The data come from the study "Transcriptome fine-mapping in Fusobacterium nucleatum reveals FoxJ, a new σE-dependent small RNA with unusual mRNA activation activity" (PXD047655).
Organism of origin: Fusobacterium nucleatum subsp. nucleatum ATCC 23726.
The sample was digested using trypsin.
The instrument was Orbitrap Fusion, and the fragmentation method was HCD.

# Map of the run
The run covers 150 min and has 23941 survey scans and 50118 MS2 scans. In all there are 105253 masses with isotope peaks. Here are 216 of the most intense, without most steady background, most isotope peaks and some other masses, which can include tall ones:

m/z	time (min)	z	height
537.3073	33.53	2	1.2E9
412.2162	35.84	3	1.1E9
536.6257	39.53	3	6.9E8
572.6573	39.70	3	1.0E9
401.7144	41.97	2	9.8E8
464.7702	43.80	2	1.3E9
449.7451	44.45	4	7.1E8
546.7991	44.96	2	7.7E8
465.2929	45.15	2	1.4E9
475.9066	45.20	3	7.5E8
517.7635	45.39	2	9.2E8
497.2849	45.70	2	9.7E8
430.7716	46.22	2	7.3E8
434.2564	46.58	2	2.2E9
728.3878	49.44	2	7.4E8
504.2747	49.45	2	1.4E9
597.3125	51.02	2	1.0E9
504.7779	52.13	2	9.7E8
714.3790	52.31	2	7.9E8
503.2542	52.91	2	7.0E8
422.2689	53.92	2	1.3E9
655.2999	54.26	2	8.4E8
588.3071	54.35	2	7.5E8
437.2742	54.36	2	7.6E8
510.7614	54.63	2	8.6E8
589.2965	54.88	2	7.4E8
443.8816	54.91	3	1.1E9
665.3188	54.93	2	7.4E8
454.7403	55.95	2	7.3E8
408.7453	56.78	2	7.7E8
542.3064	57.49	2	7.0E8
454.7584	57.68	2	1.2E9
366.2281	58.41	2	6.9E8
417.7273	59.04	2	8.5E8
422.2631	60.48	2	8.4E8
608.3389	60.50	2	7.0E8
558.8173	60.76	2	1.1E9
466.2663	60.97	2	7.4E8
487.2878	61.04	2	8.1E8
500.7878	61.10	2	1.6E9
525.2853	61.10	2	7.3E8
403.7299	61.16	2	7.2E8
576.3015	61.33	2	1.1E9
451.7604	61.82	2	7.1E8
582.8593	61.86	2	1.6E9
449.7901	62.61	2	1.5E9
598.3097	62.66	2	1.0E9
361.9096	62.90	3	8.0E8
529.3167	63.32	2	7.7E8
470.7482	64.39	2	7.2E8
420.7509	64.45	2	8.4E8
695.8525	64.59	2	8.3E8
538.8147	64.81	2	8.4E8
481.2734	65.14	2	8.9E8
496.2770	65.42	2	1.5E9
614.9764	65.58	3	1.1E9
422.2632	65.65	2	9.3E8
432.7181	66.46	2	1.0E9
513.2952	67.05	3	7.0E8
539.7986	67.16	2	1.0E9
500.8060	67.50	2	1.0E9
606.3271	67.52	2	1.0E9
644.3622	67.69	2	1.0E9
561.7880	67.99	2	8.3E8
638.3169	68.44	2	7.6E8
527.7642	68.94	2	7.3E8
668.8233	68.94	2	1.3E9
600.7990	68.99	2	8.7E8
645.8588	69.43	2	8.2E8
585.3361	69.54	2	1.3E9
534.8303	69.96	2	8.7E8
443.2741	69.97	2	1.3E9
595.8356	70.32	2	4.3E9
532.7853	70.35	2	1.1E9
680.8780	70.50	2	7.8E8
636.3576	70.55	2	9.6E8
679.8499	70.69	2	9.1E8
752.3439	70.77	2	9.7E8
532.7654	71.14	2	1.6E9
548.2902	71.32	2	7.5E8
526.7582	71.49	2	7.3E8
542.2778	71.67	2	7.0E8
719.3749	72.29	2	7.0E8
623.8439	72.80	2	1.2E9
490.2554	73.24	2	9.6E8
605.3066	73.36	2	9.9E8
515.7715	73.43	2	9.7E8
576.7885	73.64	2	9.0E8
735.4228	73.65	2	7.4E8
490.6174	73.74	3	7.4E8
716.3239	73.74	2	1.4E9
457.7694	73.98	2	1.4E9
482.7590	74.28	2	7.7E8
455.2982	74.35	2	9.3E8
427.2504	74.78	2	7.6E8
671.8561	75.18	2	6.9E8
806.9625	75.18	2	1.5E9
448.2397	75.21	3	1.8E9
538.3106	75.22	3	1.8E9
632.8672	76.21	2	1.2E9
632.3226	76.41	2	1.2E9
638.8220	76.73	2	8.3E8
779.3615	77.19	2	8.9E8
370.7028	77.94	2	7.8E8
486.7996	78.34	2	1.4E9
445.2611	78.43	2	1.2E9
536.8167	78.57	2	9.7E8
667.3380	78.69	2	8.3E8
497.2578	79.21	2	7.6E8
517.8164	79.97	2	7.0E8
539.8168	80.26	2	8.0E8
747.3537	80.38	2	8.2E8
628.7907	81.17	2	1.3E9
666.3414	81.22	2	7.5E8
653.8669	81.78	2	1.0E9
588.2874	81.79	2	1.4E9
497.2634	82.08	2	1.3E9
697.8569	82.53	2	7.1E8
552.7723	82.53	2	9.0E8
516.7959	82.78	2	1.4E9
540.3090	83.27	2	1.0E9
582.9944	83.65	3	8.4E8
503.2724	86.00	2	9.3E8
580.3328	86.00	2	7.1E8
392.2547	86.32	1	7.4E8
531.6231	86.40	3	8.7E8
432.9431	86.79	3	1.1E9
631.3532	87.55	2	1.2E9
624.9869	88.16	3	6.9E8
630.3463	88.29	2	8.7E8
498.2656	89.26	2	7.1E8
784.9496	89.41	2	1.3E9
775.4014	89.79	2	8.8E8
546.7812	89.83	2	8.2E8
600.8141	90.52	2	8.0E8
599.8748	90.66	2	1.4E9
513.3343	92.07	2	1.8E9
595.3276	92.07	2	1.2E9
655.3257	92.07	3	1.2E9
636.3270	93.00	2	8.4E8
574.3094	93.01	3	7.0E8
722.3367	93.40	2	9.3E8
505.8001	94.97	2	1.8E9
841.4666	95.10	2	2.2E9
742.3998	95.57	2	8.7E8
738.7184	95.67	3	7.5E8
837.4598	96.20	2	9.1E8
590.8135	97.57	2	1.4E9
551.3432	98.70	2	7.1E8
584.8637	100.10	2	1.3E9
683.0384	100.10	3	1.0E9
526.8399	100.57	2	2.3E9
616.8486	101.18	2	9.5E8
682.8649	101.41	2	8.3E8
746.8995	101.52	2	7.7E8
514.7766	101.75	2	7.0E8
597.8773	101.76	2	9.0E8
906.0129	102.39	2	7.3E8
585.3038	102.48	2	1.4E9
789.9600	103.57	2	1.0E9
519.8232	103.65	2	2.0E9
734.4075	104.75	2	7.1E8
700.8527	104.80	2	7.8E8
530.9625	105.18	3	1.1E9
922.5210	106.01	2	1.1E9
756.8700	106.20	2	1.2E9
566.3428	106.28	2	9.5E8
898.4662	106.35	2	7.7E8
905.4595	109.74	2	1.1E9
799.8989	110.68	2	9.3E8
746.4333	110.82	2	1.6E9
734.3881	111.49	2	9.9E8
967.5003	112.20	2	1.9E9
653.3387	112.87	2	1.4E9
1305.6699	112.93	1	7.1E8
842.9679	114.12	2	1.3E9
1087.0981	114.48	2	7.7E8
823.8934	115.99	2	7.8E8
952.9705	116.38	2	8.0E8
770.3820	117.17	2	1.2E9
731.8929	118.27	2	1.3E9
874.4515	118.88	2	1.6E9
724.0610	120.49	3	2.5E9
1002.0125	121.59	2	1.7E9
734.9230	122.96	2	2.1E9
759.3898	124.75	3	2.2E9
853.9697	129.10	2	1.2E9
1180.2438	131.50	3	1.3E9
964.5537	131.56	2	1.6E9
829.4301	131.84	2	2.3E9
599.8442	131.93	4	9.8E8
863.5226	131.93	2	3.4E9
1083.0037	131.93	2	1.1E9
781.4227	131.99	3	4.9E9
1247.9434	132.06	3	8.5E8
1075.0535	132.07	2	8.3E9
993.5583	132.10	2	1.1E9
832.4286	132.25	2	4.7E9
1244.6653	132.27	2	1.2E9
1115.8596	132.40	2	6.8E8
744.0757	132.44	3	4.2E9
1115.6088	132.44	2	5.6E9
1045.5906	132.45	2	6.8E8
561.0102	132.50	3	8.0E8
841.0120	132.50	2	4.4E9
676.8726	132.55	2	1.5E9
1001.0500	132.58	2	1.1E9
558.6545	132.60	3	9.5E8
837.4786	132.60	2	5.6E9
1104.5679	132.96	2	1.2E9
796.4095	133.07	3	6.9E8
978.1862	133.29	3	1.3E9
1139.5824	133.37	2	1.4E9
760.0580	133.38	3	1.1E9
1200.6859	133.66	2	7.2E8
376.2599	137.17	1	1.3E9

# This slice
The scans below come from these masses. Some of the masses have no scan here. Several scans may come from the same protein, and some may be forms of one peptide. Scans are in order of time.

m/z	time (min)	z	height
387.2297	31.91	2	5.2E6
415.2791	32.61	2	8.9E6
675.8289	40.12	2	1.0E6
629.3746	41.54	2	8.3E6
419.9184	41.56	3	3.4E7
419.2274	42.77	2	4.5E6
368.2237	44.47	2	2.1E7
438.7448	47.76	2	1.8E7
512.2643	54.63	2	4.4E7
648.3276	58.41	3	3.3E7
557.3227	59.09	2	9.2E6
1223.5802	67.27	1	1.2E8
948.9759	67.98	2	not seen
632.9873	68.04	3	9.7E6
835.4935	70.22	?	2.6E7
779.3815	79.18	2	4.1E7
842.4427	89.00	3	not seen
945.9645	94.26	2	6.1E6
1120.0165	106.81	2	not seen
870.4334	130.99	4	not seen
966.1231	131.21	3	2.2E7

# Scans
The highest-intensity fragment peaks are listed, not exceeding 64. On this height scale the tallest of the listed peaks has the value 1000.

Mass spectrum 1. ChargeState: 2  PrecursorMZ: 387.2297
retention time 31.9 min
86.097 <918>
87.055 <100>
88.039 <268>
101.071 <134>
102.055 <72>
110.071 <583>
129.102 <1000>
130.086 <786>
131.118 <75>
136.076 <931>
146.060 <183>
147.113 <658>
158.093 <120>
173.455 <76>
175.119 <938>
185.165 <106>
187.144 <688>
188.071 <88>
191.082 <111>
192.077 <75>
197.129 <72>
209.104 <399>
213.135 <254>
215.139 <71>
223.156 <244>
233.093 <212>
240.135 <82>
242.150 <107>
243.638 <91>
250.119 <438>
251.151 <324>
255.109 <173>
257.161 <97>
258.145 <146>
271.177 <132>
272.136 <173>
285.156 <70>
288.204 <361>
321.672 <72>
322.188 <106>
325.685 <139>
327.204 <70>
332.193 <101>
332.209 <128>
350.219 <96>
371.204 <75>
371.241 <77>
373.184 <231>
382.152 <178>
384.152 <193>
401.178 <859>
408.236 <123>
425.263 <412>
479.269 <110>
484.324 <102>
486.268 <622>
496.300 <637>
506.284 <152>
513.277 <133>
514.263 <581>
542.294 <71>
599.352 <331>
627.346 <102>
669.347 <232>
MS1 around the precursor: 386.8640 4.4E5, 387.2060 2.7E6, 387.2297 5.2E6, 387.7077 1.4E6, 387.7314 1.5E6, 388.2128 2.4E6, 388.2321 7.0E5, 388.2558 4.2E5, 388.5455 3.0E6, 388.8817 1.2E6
Interpretation: no peptide assigned

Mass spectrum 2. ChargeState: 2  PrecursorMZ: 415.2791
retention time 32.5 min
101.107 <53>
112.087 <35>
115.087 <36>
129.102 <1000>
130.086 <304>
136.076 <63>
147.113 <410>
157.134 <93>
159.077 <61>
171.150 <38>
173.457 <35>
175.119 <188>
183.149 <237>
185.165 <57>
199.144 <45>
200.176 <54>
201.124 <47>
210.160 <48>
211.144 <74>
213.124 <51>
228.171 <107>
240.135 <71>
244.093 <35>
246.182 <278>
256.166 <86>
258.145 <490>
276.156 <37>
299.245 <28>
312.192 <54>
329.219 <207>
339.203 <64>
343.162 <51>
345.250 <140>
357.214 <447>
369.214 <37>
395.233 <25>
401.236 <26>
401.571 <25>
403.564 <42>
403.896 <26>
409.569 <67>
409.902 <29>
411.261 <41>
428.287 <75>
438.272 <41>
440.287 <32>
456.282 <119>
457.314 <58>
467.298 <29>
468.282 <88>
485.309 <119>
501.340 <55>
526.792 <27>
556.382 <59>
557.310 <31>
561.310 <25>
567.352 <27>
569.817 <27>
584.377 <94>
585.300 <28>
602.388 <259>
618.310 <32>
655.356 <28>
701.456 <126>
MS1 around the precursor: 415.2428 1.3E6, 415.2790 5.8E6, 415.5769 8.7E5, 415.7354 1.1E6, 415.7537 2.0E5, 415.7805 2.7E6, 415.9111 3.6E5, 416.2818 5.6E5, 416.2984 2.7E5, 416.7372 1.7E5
Interpretation: KVTGVVVK - 0.99
Protein: Autotransporter domain-containing protein (HMPREF0397_1414, D5RDX9)
Ion assignments:
147.113 → y1+
246.182 → y2+
345.250 → y3+
501.340 → y5+
602.388 → y6+
701.456 → y7+
228.171 → b2+
329.219 → b3+
485.309 → b5+
584.377 → b6+
129.102 → y1-H2O+
130.086 → y1-NH3+
210.160 → b2-H2O+
211.144 → b2-NH3+
312.192 → b3-NH3+
369.214 → b4-NH3+
467.298 → b5-H2O+
468.282 → b5-NH3+
567.352 → b6-NH3+
101.107 → a1+
200.176 → a2+
457.314 → a5+
556.382 → a6+
240.135 → internal VTG-H2O
256.166 → internal GVV
258.145 → internal VTG
357.214 → internal VTGV

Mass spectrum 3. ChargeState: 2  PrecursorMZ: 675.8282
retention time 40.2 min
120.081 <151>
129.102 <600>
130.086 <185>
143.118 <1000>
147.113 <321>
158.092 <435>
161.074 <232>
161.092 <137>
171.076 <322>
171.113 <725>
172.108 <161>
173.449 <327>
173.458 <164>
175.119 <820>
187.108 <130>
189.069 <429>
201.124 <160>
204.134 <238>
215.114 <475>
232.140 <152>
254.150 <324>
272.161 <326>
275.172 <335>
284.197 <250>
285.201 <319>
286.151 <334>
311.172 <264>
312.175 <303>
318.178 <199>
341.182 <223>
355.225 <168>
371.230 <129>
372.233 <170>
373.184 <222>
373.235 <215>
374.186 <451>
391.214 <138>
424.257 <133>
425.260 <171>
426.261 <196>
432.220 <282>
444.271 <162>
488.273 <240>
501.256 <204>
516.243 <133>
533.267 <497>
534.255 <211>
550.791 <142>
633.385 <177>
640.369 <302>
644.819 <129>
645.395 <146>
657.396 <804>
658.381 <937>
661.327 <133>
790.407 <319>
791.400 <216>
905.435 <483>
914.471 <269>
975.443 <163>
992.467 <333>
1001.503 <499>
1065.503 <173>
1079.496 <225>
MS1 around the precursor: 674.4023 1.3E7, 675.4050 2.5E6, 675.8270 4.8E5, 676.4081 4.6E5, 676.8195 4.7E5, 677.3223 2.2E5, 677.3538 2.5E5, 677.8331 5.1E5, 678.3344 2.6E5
Interpretation: GLTSSN(deam)GSITNNGK - 0.95
Protein: Autotransporter domain-containing protein (HMPREF0397_1414, D5RDX9)
Ion assignments:
147.113 → y1+
204.134 → y2+
318.178 → y3+
432.220 → y4+
533.267 → y5+
790.407 → y8+
905.435 → y9+
992.467 → y10+
1079.496 → y11+
171.113 → b2+
272.161 → b3+
129.102 → y1-H2O+
130.086 → y1-NH3+
187.108 → y2-NH3+
516.243 → y5-NH3+
975.443 → y10-NH3+
254.150 → b3-H2O+
341.182 → b4-H2O+
143.118 → a2+

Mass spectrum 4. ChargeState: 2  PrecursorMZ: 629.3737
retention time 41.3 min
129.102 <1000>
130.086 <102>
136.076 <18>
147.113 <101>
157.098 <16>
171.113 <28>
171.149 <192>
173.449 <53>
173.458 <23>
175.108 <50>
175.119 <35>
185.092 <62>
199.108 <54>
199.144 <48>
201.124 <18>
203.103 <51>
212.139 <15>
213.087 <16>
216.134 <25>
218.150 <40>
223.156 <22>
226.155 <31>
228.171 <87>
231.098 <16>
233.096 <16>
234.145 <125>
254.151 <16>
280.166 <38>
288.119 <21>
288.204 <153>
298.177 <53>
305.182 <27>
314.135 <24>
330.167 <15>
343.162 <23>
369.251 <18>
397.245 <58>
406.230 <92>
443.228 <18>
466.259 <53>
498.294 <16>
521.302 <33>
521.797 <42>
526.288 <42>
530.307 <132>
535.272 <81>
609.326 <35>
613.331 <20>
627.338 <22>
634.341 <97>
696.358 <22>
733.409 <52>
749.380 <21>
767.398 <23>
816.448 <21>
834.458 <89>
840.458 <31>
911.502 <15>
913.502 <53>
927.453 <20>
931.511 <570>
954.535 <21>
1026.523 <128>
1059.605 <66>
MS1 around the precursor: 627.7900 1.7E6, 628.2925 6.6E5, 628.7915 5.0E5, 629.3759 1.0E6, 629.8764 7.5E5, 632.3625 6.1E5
Interpretation: VVKPTVVETSAK - 0.99
Protein: Autotransporter domain-containing protein (HMPREF0397_1414, D5RDX9)
Ion assignments:
147.113 → y1+
218.150 → y2+
305.182 → y3+
406.230 → y4+
535.272 → y5+
634.341 → y6+
733.409 → y7+
834.458 → y8+
931.511 → y9+
466.259 → y9++
1059.605 → y10+
530.307 → y10++
199.144 → b2+
129.102 → y1-H2O+
130.086 → y1-NH3+
201.124 → y2-NH3+
816.448 → y8-H2O+
913.502 → y9-H2O+
521.302 → y10-H2O++
521.797 → y10-NH3++
171.149 → a2+
171.113 → internal PT-CO
199.108 → internal PT
203.103 → internal ET-CO
213.087 → internal ET-H2O
226.155 → internal KP
228.171 → internal VK
231.098 → internal ET
280.166 → internal PTV-H2O
298.177 → internal PTV
330.167 → internal VET
397.245 → internal PTVV
526.288 → internal PTVVE
627.338 → internal PTVVET

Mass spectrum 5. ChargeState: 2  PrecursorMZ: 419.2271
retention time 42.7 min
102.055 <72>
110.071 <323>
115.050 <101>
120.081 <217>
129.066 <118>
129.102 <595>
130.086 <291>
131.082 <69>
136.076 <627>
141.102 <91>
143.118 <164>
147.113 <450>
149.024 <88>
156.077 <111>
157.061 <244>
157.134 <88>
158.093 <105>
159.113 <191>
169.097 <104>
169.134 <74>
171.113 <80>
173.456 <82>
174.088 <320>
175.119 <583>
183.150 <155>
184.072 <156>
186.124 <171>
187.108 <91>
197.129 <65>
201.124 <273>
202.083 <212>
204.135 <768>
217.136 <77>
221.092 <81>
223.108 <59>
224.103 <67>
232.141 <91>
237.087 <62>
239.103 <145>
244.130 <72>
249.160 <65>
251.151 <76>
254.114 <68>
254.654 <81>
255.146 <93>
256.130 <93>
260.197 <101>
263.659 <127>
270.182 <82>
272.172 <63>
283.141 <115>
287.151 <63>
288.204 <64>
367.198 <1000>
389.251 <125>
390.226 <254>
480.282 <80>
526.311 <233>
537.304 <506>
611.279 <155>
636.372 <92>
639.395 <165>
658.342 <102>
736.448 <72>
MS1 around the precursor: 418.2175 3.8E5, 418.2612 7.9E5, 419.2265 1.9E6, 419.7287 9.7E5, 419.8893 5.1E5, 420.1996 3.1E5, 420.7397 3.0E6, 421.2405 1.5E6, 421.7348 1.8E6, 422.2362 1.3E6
Interpretation: NSVGIYGK - 0.99
Protein: Autotransporter domain-containing protein (HMPREF0397_1414, D5RDX9)
Ion assignments:
147.113 → y1+
204.135 → y2+
367.198 → y3+
480.282 → y4+
537.304 → y5+
636.372 → y6+
202.083 → b2+
129.102 → y1-H2O+
130.086 → y1-NH3+
186.124 → y2-H2O+
187.108 → y2-NH3+
184.072 → b2-H2O+
283.141 → b3-H2O+
174.088 → a2+
143.118 → internal GI-CO
171.113 → internal GI
221.092 → internal YG
244.130 → internal SVG
270.182 → internal VGI
136.076 → immonium Y

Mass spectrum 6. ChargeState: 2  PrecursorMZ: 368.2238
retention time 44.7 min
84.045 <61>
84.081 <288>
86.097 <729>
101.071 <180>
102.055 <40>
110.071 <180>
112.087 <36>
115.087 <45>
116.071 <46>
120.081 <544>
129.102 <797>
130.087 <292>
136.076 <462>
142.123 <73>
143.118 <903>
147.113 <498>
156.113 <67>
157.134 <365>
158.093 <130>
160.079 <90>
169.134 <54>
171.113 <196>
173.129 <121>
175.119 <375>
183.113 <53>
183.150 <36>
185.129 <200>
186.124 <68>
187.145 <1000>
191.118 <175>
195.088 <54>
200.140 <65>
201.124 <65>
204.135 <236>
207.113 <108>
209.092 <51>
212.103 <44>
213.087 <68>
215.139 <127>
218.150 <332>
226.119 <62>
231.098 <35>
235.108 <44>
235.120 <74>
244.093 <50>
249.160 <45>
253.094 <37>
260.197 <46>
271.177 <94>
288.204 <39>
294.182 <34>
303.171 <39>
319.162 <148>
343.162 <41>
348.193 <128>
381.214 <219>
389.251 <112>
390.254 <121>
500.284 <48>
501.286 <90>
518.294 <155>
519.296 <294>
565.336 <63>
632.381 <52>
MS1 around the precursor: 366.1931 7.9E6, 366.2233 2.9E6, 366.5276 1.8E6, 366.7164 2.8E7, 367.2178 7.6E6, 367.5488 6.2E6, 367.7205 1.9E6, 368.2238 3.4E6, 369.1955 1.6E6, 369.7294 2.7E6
Interpretation: AVAIYAK - 0.35
Protein: Autotransporter domain-containing protein (HMPREF0397_1414, D5RDX9), if the peptide is right
Ion assignments:
147.113 → y1+
218.150 → y2+
381.214 → y3+
565.336 → y5+
171.113 → b2+
518.294 → b5+
129.102 → y1-H2O+
130.087 → y1-NH3+
200.140 → y2-H2O+
201.124 → y2-NH3+
500.284 → b5-H2O+
143.118 → a2+
348.193 → internal AIY
84.081 → immonium K-NH3
86.097 → immonium L/I
136.076 → immonium Y

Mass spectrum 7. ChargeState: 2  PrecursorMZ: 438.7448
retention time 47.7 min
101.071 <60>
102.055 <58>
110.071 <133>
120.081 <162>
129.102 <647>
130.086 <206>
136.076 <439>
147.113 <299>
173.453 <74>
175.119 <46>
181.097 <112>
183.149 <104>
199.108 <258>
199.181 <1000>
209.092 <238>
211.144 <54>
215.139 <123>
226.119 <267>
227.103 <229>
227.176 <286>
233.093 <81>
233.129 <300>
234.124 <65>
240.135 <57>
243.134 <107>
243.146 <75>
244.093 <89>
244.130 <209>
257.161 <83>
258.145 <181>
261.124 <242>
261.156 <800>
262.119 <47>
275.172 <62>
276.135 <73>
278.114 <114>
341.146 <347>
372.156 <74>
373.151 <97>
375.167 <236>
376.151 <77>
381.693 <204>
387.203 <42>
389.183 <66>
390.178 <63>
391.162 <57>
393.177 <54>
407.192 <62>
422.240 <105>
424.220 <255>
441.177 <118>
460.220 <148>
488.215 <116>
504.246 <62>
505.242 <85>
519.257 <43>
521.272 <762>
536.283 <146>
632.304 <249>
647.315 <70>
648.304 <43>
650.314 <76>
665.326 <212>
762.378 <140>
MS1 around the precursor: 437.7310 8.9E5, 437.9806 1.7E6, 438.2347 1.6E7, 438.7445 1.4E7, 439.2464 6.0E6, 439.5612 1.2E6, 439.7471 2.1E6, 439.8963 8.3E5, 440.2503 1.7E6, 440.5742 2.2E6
Interpretation: ILEPYNK - 0.70; or IIEPYNK - 0.25
Mass alone cannot separate the I and L versions.
Protein: Autotransporter domain-containing protein (HMPREF0397_1414, D5RDX9)
Ion assignments, assuming the first:
147.113 → y1+
261.156 → y2+
424.220 → y3+
521.272 → y4+
650.314 → y5+
227.176 → b2+
129.102 → y1-H2O+
130.086 → y1-NH3+
243.146 → y2-H2O+
244.130 → y2-NH3+
407.192 → y3-NH3+
504.246 → y4-NH3+
632.304 → y5-H2O+
199.181 → a2+
199.108 → internal EP-CO
209.092 → internal EP-H2O
215.139 → internal LE-CO
227.103 → internal EP
233.129 → internal PY-CO
243.134 → internal LE
261.124 → internal PY
278.114 → internal YN
375.167 → internal PYN
102.055 → immonium E
136.076 → immonium Y
Looks chimeric with: LPENFQK (2+), giving b2+ 211.144, y2+ 275.172, y3+ 422.240, y4+ 536.283, y5+ 665.326, y6+ 762.378

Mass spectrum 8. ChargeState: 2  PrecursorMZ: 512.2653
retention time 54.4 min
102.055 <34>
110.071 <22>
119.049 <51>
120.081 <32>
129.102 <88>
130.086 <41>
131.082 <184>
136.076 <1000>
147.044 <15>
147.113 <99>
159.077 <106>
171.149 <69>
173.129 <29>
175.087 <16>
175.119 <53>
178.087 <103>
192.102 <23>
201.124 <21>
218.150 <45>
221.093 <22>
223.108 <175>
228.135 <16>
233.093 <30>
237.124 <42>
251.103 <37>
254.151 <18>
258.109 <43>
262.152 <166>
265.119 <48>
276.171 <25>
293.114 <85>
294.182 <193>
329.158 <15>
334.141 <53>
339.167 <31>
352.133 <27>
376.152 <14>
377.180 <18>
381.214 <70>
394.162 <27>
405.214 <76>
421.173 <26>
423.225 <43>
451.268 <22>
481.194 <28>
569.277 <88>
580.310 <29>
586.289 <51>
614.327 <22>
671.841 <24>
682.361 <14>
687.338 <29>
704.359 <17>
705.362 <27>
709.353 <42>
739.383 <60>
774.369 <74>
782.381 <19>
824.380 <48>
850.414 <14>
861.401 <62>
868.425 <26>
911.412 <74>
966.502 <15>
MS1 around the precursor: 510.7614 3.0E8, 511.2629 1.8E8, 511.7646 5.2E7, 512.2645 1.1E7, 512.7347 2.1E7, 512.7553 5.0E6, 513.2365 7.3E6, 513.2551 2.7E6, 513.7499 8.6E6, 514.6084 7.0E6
Interpretation: not identified

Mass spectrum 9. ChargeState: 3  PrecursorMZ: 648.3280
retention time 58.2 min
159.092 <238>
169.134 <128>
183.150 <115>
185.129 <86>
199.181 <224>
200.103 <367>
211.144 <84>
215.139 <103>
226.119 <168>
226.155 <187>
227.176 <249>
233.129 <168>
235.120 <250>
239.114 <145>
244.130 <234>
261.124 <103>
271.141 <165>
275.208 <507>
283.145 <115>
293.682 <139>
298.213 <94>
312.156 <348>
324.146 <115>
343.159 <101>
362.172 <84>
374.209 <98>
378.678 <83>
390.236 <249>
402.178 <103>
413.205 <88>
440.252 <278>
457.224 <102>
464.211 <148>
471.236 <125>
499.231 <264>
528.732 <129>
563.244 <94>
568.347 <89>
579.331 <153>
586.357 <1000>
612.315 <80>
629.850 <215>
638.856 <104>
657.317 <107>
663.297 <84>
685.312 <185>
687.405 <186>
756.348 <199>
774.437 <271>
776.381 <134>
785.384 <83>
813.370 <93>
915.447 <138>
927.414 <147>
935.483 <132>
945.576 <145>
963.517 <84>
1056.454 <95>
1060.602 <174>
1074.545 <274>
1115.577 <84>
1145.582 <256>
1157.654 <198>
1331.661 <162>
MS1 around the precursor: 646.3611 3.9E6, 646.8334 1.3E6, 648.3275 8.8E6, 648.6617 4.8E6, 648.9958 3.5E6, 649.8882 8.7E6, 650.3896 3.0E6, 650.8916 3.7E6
Interpretation: IPYTHWAGNESTPVDKK - 0.55; or IPYTHWAGDQSTPVDKK - 0.45
The evidence is split between these peptides.
Protein: Autotransporter domain-containing protein (HMPREF0397_1414, D5RDX9), if the peptide is right
Ion assignments, assuming the first:
275.208 → y2+
390.236 → y3+
586.357 → y5+
293.682 → y5++
687.405 → y6+
774.437 → y7+
1074.545 → y10+
1145.582 → y11+
1331.661 → y12+
785.384 → y14++
915.447 → y16++
211.144 → b2+
374.209 → b3+
612.315 → b5+
568.347 → y5-H2O+
776.381 → y14-H2O++
183.150 → a2+
312.156 → internal PVD
362.172 → internal PYT
402.178 → internal YTH
413.205 → internal TPVD
440.252 → internal PVDK
499.231 → internal PYTH
685.312 → internal PYTHW
756.348 → internal PYTHWA
159.092 → immonium W

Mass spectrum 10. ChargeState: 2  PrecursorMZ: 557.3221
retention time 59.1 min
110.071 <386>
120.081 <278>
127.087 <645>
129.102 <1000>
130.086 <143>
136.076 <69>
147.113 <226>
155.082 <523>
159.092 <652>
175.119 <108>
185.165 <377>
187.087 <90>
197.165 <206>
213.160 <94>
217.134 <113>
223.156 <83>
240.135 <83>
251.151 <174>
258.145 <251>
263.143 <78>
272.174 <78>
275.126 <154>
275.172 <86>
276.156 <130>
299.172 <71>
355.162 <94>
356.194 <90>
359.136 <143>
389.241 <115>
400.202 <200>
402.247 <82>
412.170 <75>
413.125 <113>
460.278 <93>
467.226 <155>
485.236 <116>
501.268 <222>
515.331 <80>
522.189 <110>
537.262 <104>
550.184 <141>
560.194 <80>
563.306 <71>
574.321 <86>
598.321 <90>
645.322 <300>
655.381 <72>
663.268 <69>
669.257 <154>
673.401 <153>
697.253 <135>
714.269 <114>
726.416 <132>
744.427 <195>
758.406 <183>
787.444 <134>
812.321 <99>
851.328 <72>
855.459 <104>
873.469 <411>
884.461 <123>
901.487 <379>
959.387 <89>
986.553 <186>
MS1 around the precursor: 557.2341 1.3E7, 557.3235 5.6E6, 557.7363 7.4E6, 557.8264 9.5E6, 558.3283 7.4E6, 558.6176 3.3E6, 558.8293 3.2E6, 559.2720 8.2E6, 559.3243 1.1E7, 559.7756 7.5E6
Interpretation: VINNGTINLR - 0.90
Protein: Autotransporter domain-containing protein (HMPREF0397_1414, D5RDX9)
Ion assignments:
175.119 → y1+
402.247 → y3+
515.331 → y4+
673.401 → y6+
787.444 → y7+
901.487 → y8+
213.160 → b2+
884.461 → y8-NH3+
185.165 → a2+
Looks chimeric with: KIEGLNALEK (2+), giving y1+ 147.113, y2+ 276.156, y3+ 389.241, y4+ 460.278, y5+ 574.321, b6+ 655.381, b7+ 726.416, y7+ 744.427, y8+ 873.469, y9+ 986.553

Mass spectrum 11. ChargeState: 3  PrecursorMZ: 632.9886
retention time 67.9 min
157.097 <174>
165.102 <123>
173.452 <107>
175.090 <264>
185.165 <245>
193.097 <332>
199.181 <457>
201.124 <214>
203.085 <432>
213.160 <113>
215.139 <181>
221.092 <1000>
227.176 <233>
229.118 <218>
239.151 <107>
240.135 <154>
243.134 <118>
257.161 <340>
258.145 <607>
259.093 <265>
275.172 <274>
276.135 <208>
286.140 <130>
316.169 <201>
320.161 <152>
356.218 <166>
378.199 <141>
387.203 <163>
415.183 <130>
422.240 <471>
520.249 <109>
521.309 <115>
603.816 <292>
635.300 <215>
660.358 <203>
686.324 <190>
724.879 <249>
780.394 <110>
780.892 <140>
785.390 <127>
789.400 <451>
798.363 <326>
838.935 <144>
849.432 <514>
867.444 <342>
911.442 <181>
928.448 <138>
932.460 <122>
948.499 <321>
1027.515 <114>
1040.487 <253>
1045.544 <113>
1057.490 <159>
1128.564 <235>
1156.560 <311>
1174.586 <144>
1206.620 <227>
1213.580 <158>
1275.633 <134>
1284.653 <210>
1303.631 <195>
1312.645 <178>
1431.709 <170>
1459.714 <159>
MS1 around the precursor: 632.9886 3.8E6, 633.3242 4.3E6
Interpretation: YGVEEIGTRENQVFQK - 0.99
Protein: Autotransporter domain-containing protein (HMPREF0397_1414, D5RDX9)
Ion assignments:
275.172 → y2+
422.240 → y3+
521.309 → y4+
1206.620 → y10+
603.816 → y10++
660.358 → y11++
724.879 → y12++
789.400 → y13++
838.935 → y14++
867.444 → y15++
221.092 → b2+
320.161 → b3+
257.161 → y2-H2O+
258.145 → y2-NH3+
780.394 → y13-H2O++
780.892 → y13-NH3++
193.097 → a2+
286.140 → internal GVE
415.183 → internal GVEE

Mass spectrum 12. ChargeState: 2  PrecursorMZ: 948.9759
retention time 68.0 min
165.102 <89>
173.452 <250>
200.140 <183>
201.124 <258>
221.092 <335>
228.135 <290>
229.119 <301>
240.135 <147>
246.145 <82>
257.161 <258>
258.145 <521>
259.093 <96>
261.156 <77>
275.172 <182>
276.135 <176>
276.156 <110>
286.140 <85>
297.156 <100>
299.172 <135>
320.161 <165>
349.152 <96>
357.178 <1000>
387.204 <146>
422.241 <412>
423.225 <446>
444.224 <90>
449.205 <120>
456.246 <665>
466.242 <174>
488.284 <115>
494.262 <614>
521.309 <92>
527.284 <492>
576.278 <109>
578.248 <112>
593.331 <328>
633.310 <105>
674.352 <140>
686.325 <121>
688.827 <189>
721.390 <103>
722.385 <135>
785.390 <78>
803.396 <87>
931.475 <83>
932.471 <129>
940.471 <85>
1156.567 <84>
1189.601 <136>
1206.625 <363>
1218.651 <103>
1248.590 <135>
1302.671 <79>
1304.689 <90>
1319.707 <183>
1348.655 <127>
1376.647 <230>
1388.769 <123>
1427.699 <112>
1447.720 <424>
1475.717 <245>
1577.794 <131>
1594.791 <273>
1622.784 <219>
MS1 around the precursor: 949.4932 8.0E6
Same neutral mass as scan 11, at another charge and at about the same time. The peaks in common include scan 11's b2+, b3+, y2+, y3+, y4+ and y10+.
Interpretation: YGVEEIGTRENQVFQK - 0.99
Protein: Autotransporter domain-containing protein (HMPREF0397_1414, D5RDX9)
Ion assignments:
275.172 → y2+
422.241 → y3+
521.309 → y4+
1206.625 → y10+
1319.707 → y11+
1577.794 → y13+
221.092 → b2+
320.161 → b3+
449.205 → b4+
578.248 → b5+
1248.590 → b11+
1376.647 → b12+
688.827 → b12++
1475.717 → b13+
1622.784 → b14+
257.161 → y2-H2O+
258.145 → y2-NH3+
1189.601 → y10-NH3+
1302.671 → y11-NH3+
1348.655 → a12+
1447.720 → a13+
1594.791 → a14+
940.471 → prec-NH3++
286.140 → internal GVE
444.224 → internal GTRE

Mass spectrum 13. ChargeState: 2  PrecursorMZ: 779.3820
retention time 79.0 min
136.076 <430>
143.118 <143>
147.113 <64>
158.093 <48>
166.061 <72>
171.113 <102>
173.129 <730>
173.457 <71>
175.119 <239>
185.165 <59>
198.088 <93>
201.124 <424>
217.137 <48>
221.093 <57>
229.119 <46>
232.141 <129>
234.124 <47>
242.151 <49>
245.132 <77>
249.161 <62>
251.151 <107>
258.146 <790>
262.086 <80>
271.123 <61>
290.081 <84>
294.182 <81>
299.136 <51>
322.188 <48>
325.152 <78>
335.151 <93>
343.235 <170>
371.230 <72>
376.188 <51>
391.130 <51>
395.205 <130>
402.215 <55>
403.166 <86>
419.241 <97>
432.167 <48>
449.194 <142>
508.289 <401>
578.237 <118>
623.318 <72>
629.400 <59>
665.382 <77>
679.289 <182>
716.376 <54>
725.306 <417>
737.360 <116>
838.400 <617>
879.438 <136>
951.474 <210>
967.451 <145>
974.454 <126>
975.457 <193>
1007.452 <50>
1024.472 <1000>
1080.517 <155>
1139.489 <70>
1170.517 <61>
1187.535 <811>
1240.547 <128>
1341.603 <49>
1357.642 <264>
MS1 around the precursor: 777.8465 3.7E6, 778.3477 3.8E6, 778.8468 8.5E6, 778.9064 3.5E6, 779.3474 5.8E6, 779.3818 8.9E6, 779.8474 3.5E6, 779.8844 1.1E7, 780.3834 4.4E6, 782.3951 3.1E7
Interpretation: SIGLYGETNDLYGR - 0.99
Protein: Autotransporter domain-containing protein (HMPREF0397_1414, D5RDX9)
Ion assignments:
175.119 → y1+
232.141 → y2+
395.205 → y3+
508.289 → y4+
623.318 → y5+
737.360 → y6+
838.400 → y7+
967.451 → y8+
1024.472 → y9+
1187.535 → y10+
1357.642 → y12+
201.124 → b2+
258.146 → b3+
371.230 → b4+
158.093 → y1-NH3+
1007.452 → y9-NH3+
1170.517 → y10-NH3+
173.129 → a2+
343.235 → a4+
143.118 → internal IG-CO
171.113 → internal IG
221.093 → internal YG
229.119 → internal DL
136.076 → immonium Y

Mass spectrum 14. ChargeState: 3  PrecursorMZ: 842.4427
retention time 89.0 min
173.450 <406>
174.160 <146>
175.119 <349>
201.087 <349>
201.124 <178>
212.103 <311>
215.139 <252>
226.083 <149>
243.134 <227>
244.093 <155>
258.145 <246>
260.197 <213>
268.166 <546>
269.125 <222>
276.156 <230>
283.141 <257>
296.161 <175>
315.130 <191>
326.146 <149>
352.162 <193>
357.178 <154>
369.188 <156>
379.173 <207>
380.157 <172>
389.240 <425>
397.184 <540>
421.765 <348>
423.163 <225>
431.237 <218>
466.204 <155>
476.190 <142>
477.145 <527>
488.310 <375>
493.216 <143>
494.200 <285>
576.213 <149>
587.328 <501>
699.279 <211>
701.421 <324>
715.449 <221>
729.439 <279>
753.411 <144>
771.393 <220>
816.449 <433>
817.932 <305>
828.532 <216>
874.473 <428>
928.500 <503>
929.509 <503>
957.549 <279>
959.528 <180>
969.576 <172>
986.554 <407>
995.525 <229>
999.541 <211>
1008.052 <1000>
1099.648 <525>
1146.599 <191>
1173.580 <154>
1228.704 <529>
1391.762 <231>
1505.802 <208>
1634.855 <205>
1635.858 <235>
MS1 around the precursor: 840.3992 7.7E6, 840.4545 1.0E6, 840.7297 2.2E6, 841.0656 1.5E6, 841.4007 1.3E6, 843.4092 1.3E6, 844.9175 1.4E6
Interpretation: GGPGGANPGIIENYGTLDIK(me)GVGAQR - 0.90
Protein: Autotransporter domain-containing protein (HMPREF0397_1414, D5RDX9)
Ion assignments:
175.119 → y1+
431.237 → y4+
587.328 → y6+
729.439 → y7+
421.765 → y8++
957.549 → y9+
1228.704 → y12+
1391.762 → y13+
1505.802 → y14+
753.411 → y14++
1634.855 → y15+
817.932 → y15++
874.473 → y16++
959.528 → y18++
1008.052 → y19++
212.103 → b3+
269.125 → b4+
326.146 → b5+
397.184 → b6+
999.541 → y19-NH3++
379.173 → b6-H2O+
493.216 → b7-H2O+
494.200 → b7-NH3+
369.188 → a6+
268.166 → internal PGI
283.141 → internal ANP
357.178 → internal IEN
1635.858 → y15+ iso1

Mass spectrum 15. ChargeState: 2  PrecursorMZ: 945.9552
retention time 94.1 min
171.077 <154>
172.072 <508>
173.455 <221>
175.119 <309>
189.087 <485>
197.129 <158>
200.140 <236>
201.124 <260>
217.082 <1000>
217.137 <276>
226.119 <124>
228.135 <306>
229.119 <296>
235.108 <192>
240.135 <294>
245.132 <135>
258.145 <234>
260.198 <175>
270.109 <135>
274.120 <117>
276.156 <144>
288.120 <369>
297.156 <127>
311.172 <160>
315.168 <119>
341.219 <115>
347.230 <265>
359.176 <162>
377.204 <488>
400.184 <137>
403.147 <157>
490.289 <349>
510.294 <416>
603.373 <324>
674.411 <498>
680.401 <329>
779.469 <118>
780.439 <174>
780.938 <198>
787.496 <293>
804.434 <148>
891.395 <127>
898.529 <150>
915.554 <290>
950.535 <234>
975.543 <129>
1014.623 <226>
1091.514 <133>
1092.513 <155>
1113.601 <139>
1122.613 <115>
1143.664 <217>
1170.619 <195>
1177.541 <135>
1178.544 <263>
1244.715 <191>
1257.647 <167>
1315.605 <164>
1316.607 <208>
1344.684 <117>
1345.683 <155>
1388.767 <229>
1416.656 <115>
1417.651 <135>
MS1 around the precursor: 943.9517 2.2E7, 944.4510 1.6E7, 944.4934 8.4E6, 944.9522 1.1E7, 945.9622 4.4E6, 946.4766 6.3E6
Interpretation: GNIDFSSGYGNVGIYSIK - 0.90
Protein: Autotransporter domain-containing protein (HMPREF0397_1414, D5RDX9)
Ion assignments:
260.198 → y2+
347.230 → y3+
510.294 → y4+
680.401 → y6+
779.469 → y7+
950.535 → y9+
1113.601 → y10+
1170.619 → y11+
1257.647 → y12+
1344.684 → y13+
172.072 → b2+
400.184 → b4+
1345.683 → y13+ iso1

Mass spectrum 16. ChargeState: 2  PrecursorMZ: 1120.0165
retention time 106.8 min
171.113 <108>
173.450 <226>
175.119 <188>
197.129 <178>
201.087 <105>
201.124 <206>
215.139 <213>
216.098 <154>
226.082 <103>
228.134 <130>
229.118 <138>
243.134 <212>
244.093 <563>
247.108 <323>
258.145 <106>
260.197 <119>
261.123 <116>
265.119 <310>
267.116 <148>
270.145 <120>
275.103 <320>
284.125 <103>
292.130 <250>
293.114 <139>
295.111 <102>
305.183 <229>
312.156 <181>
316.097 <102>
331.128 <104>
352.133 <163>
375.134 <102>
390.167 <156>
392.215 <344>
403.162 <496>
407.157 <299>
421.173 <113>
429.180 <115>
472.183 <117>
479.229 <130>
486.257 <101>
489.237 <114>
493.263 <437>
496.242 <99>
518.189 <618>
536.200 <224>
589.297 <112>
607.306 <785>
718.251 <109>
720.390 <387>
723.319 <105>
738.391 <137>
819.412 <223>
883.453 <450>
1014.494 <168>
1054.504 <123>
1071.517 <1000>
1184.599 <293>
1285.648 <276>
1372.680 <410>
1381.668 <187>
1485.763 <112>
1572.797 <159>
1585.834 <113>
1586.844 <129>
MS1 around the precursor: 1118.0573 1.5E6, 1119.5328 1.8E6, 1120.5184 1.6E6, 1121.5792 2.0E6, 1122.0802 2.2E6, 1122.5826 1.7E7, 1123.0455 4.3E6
Interpretation: EYQDMSLSTIGMYINTSGTK - 0.99
Protein: Autotransporter domain-containing protein (HMPREF0397_1414, D5RDX9)
Ion assignments:
305.183 → y3+
392.215 → y4+
493.263 → y5+
607.306 → y6+
720.390 → y7+
883.453 → y8+
1014.494 → y9+
1071.517 → y10+
1184.599 → y11+
1285.648 → y12+
1372.680 → y13+
1485.763 → y14+
1572.797 → y15+
293.114 → b2+
421.173 → b3+
536.200 → b4+
589.297 → y6-H2O+
275.103 → b2-H2O+
403.162 → b3-H2O+
518.189 → b4-H2O+
265.119 → a2+
171.113 → internal IG
197.129 → internal TI-H2O
201.124 → internal SL
215.139 → internal TI
216.098 → internal NT
228.134 → internal IN
244.093 → internal QD
267.116 → internal MY-CO
292.130 → internal YQ
295.111 → internal MY
352.133 → internal GMY
375.134 → internal QDM
407.157 → internal YQD

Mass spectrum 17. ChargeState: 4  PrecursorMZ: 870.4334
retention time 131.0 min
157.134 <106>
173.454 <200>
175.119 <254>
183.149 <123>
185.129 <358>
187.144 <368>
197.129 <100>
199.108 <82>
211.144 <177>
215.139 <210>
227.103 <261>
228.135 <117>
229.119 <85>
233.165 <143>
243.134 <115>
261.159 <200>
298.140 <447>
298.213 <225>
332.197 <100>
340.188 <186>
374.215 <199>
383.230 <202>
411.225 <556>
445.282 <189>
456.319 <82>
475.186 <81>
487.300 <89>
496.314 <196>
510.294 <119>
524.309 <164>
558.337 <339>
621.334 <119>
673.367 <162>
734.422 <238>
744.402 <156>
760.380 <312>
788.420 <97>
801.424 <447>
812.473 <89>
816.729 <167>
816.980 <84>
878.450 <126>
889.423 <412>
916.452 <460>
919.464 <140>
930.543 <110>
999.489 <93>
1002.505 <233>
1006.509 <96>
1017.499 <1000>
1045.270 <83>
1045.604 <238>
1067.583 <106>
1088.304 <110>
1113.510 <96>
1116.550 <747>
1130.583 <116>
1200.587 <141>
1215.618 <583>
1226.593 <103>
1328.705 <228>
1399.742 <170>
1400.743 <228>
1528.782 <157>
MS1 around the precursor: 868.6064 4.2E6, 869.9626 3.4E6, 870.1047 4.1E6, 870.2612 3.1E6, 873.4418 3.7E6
Interpretation: LNGIGKNEQILFFQAVDEMMGHQYANVQQR - 0.60
Protein: Autotransporter domain-containing protein (HMPREF0397_1414, D5RDX9), if the peptide is right
Ion assignments:
175.119 → y1+
878.450 → y7+
1006.509 → y8+
1200.587 → y10+
228.135 → b2+
1067.583 → b10+
Looks chimeric with: IAIFIDDMIDTAGTITNGADAIAQR (3+), giving b2+ 185.129, b3+ 298.213, y3+ 374.215, b4+ 445.282, y4+ 487.300, y5+ 558.337, y6+ 673.367, y7+ 744.402, b7+ 788.420, y8+ 801.424, b8+ 919.464

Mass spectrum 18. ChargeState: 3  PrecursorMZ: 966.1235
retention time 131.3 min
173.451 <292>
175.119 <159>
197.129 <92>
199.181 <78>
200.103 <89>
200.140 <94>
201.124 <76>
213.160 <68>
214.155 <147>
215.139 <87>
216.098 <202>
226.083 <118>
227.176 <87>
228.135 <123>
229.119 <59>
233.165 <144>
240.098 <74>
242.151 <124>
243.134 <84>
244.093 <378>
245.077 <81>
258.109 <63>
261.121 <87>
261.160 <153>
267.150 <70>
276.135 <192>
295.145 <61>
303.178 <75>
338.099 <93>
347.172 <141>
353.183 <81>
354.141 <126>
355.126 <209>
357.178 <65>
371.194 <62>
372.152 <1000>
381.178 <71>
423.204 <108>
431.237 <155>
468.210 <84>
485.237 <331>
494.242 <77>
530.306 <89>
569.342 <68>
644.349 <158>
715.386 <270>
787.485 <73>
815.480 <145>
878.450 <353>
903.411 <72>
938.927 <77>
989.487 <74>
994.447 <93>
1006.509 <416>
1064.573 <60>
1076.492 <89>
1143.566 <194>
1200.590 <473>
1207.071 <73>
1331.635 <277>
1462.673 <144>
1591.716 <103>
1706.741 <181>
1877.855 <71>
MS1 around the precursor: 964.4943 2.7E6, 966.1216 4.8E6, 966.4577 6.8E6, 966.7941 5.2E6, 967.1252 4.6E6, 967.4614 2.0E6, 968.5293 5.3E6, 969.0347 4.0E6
Interpretation: NEQILFFQAVDEMMGHQYANVQQR - 0.99
Protein: Autotransporter domain-containing protein (HMPREF0397_1414, D5RDX9)
Ion assignments:
175.119 → y1+
303.178 → y2+
431.237 → y3+
530.306 → y4+
644.349 → y5+
715.386 → y6+
878.450 → y7+
1006.509 → y8+
1143.566 → y9+
1200.590 → y10+
1331.635 → y11+
1462.673 → y12+
1591.716 → y13+
1706.741 → y14+
903.411 → y15++
938.927 → y16++
1076.492 → y18++
244.093 → b2+
372.152 → b3+
485.237 → b4+
989.487 → y8-NH3+
994.447 → y17-NH3++
226.083 → b2-H2O+
354.141 → b3-H2O+
355.126 → b3-NH3+
468.210 → b4-NH3+
216.098 → a2+
199.181 → internal IL-CO
200.103 → internal QA
200.140 → internal VQ-CO
214.155 → internal QI-CO
227.176 → internal IL
228.135 → internal VQ
233.165 → internal LF-CO
240.098 → internal EQ-H2O
242.151 → internal QI
245.077 → internal DE
258.109 → internal EQ
261.160 → internal LF
267.150 → internal FF-CO
276.135 → internal FQ
295.145 → internal FF
347.172 → internal FQA
353.183 → internal EQI-H2O
371.194 → internal EQI
423.204 → internal FFQ
494.242 → internal FFQA

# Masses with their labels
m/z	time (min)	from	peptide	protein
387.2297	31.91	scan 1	not assigned	-
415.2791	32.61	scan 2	KVTGVVVK	Autotransporter domain-containing protein (D5RDX9)
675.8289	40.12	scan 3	GLTSSN(deam)GSITNNGK	Autotransporter domain-containing protein (D5RDX9)
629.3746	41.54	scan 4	VVKPTVVETSAK	Autotransporter domain-containing protein (D5RDX9)
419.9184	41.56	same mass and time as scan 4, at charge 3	VVKPTVVETSAK	Autotransporter domain-containing protein (D5RDX9)
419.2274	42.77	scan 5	NSVGIYGK	Autotransporter domain-containing protein (D5RDX9)
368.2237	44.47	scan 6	AVAIYAK (only a guess)	Autotransporter domain-containing protein (D5RDX9), if the peptide is right
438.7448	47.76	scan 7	ILEPYNK (I or L uncertain)	Autotransporter domain-containing protein (D5RDX9)
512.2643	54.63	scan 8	not assigned	-
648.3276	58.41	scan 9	IPYTHWAGNESTPVDKK (uncertain)	Autotransporter domain-containing protein (D5RDX9), if the peptide is right
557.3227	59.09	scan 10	VINNGTINLR	Autotransporter domain-containing protein (D5RDX9)
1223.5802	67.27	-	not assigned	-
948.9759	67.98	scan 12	YGVEEIGTRENQVFQK	Autotransporter domain-containing protein (D5RDX9)
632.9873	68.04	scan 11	YGVEEIGTRENQVFQK	Autotransporter domain-containing protein (D5RDX9)
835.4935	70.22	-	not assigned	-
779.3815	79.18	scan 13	SIGLYGETNDLYGR	Autotransporter domain-containing protein (D5RDX9)
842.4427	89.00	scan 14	GGPGGANPGIIENYGTLDIK(me)GVGAQR	Autotransporter domain-containing protein (D5RDX9)
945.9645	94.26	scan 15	GNIDFSSGYGNVGIYSIK	Autotransporter domain-containing protein (D5RDX9)
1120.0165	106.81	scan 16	EYQDMSLSTIGMYINTSGTK	Autotransporter domain-containing protein (D5RDX9)
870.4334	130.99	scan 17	LNGIGKNEQILFFQAVDEMMGHQYANVQQR (uncertain)	Autotransporter domain-containing protein (D5RDX9), if the peptide is right
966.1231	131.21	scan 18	NEQILFFQAVDEMMGHQYANVQQR	Autotransporter domain-containing protein (D5RDX9)

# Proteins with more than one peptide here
- Scans 2, 3, 4, 5, 7, 10, 11, 12, 13, 14, 15, 16 and 18: 12 peptides of Autotransporter domain-containing protein (HMPREF0397_1414, D5RDX9). These scans cover residues 1281-1308, 1501-1508, 1637-1654, 1733-1742, 1772-1779, 1804-1829, 1865-1896, 1936-1942, 2012-2027 and 2034-2057 of its 2072 residues. Scans 6, 9 and 17 may belong here too.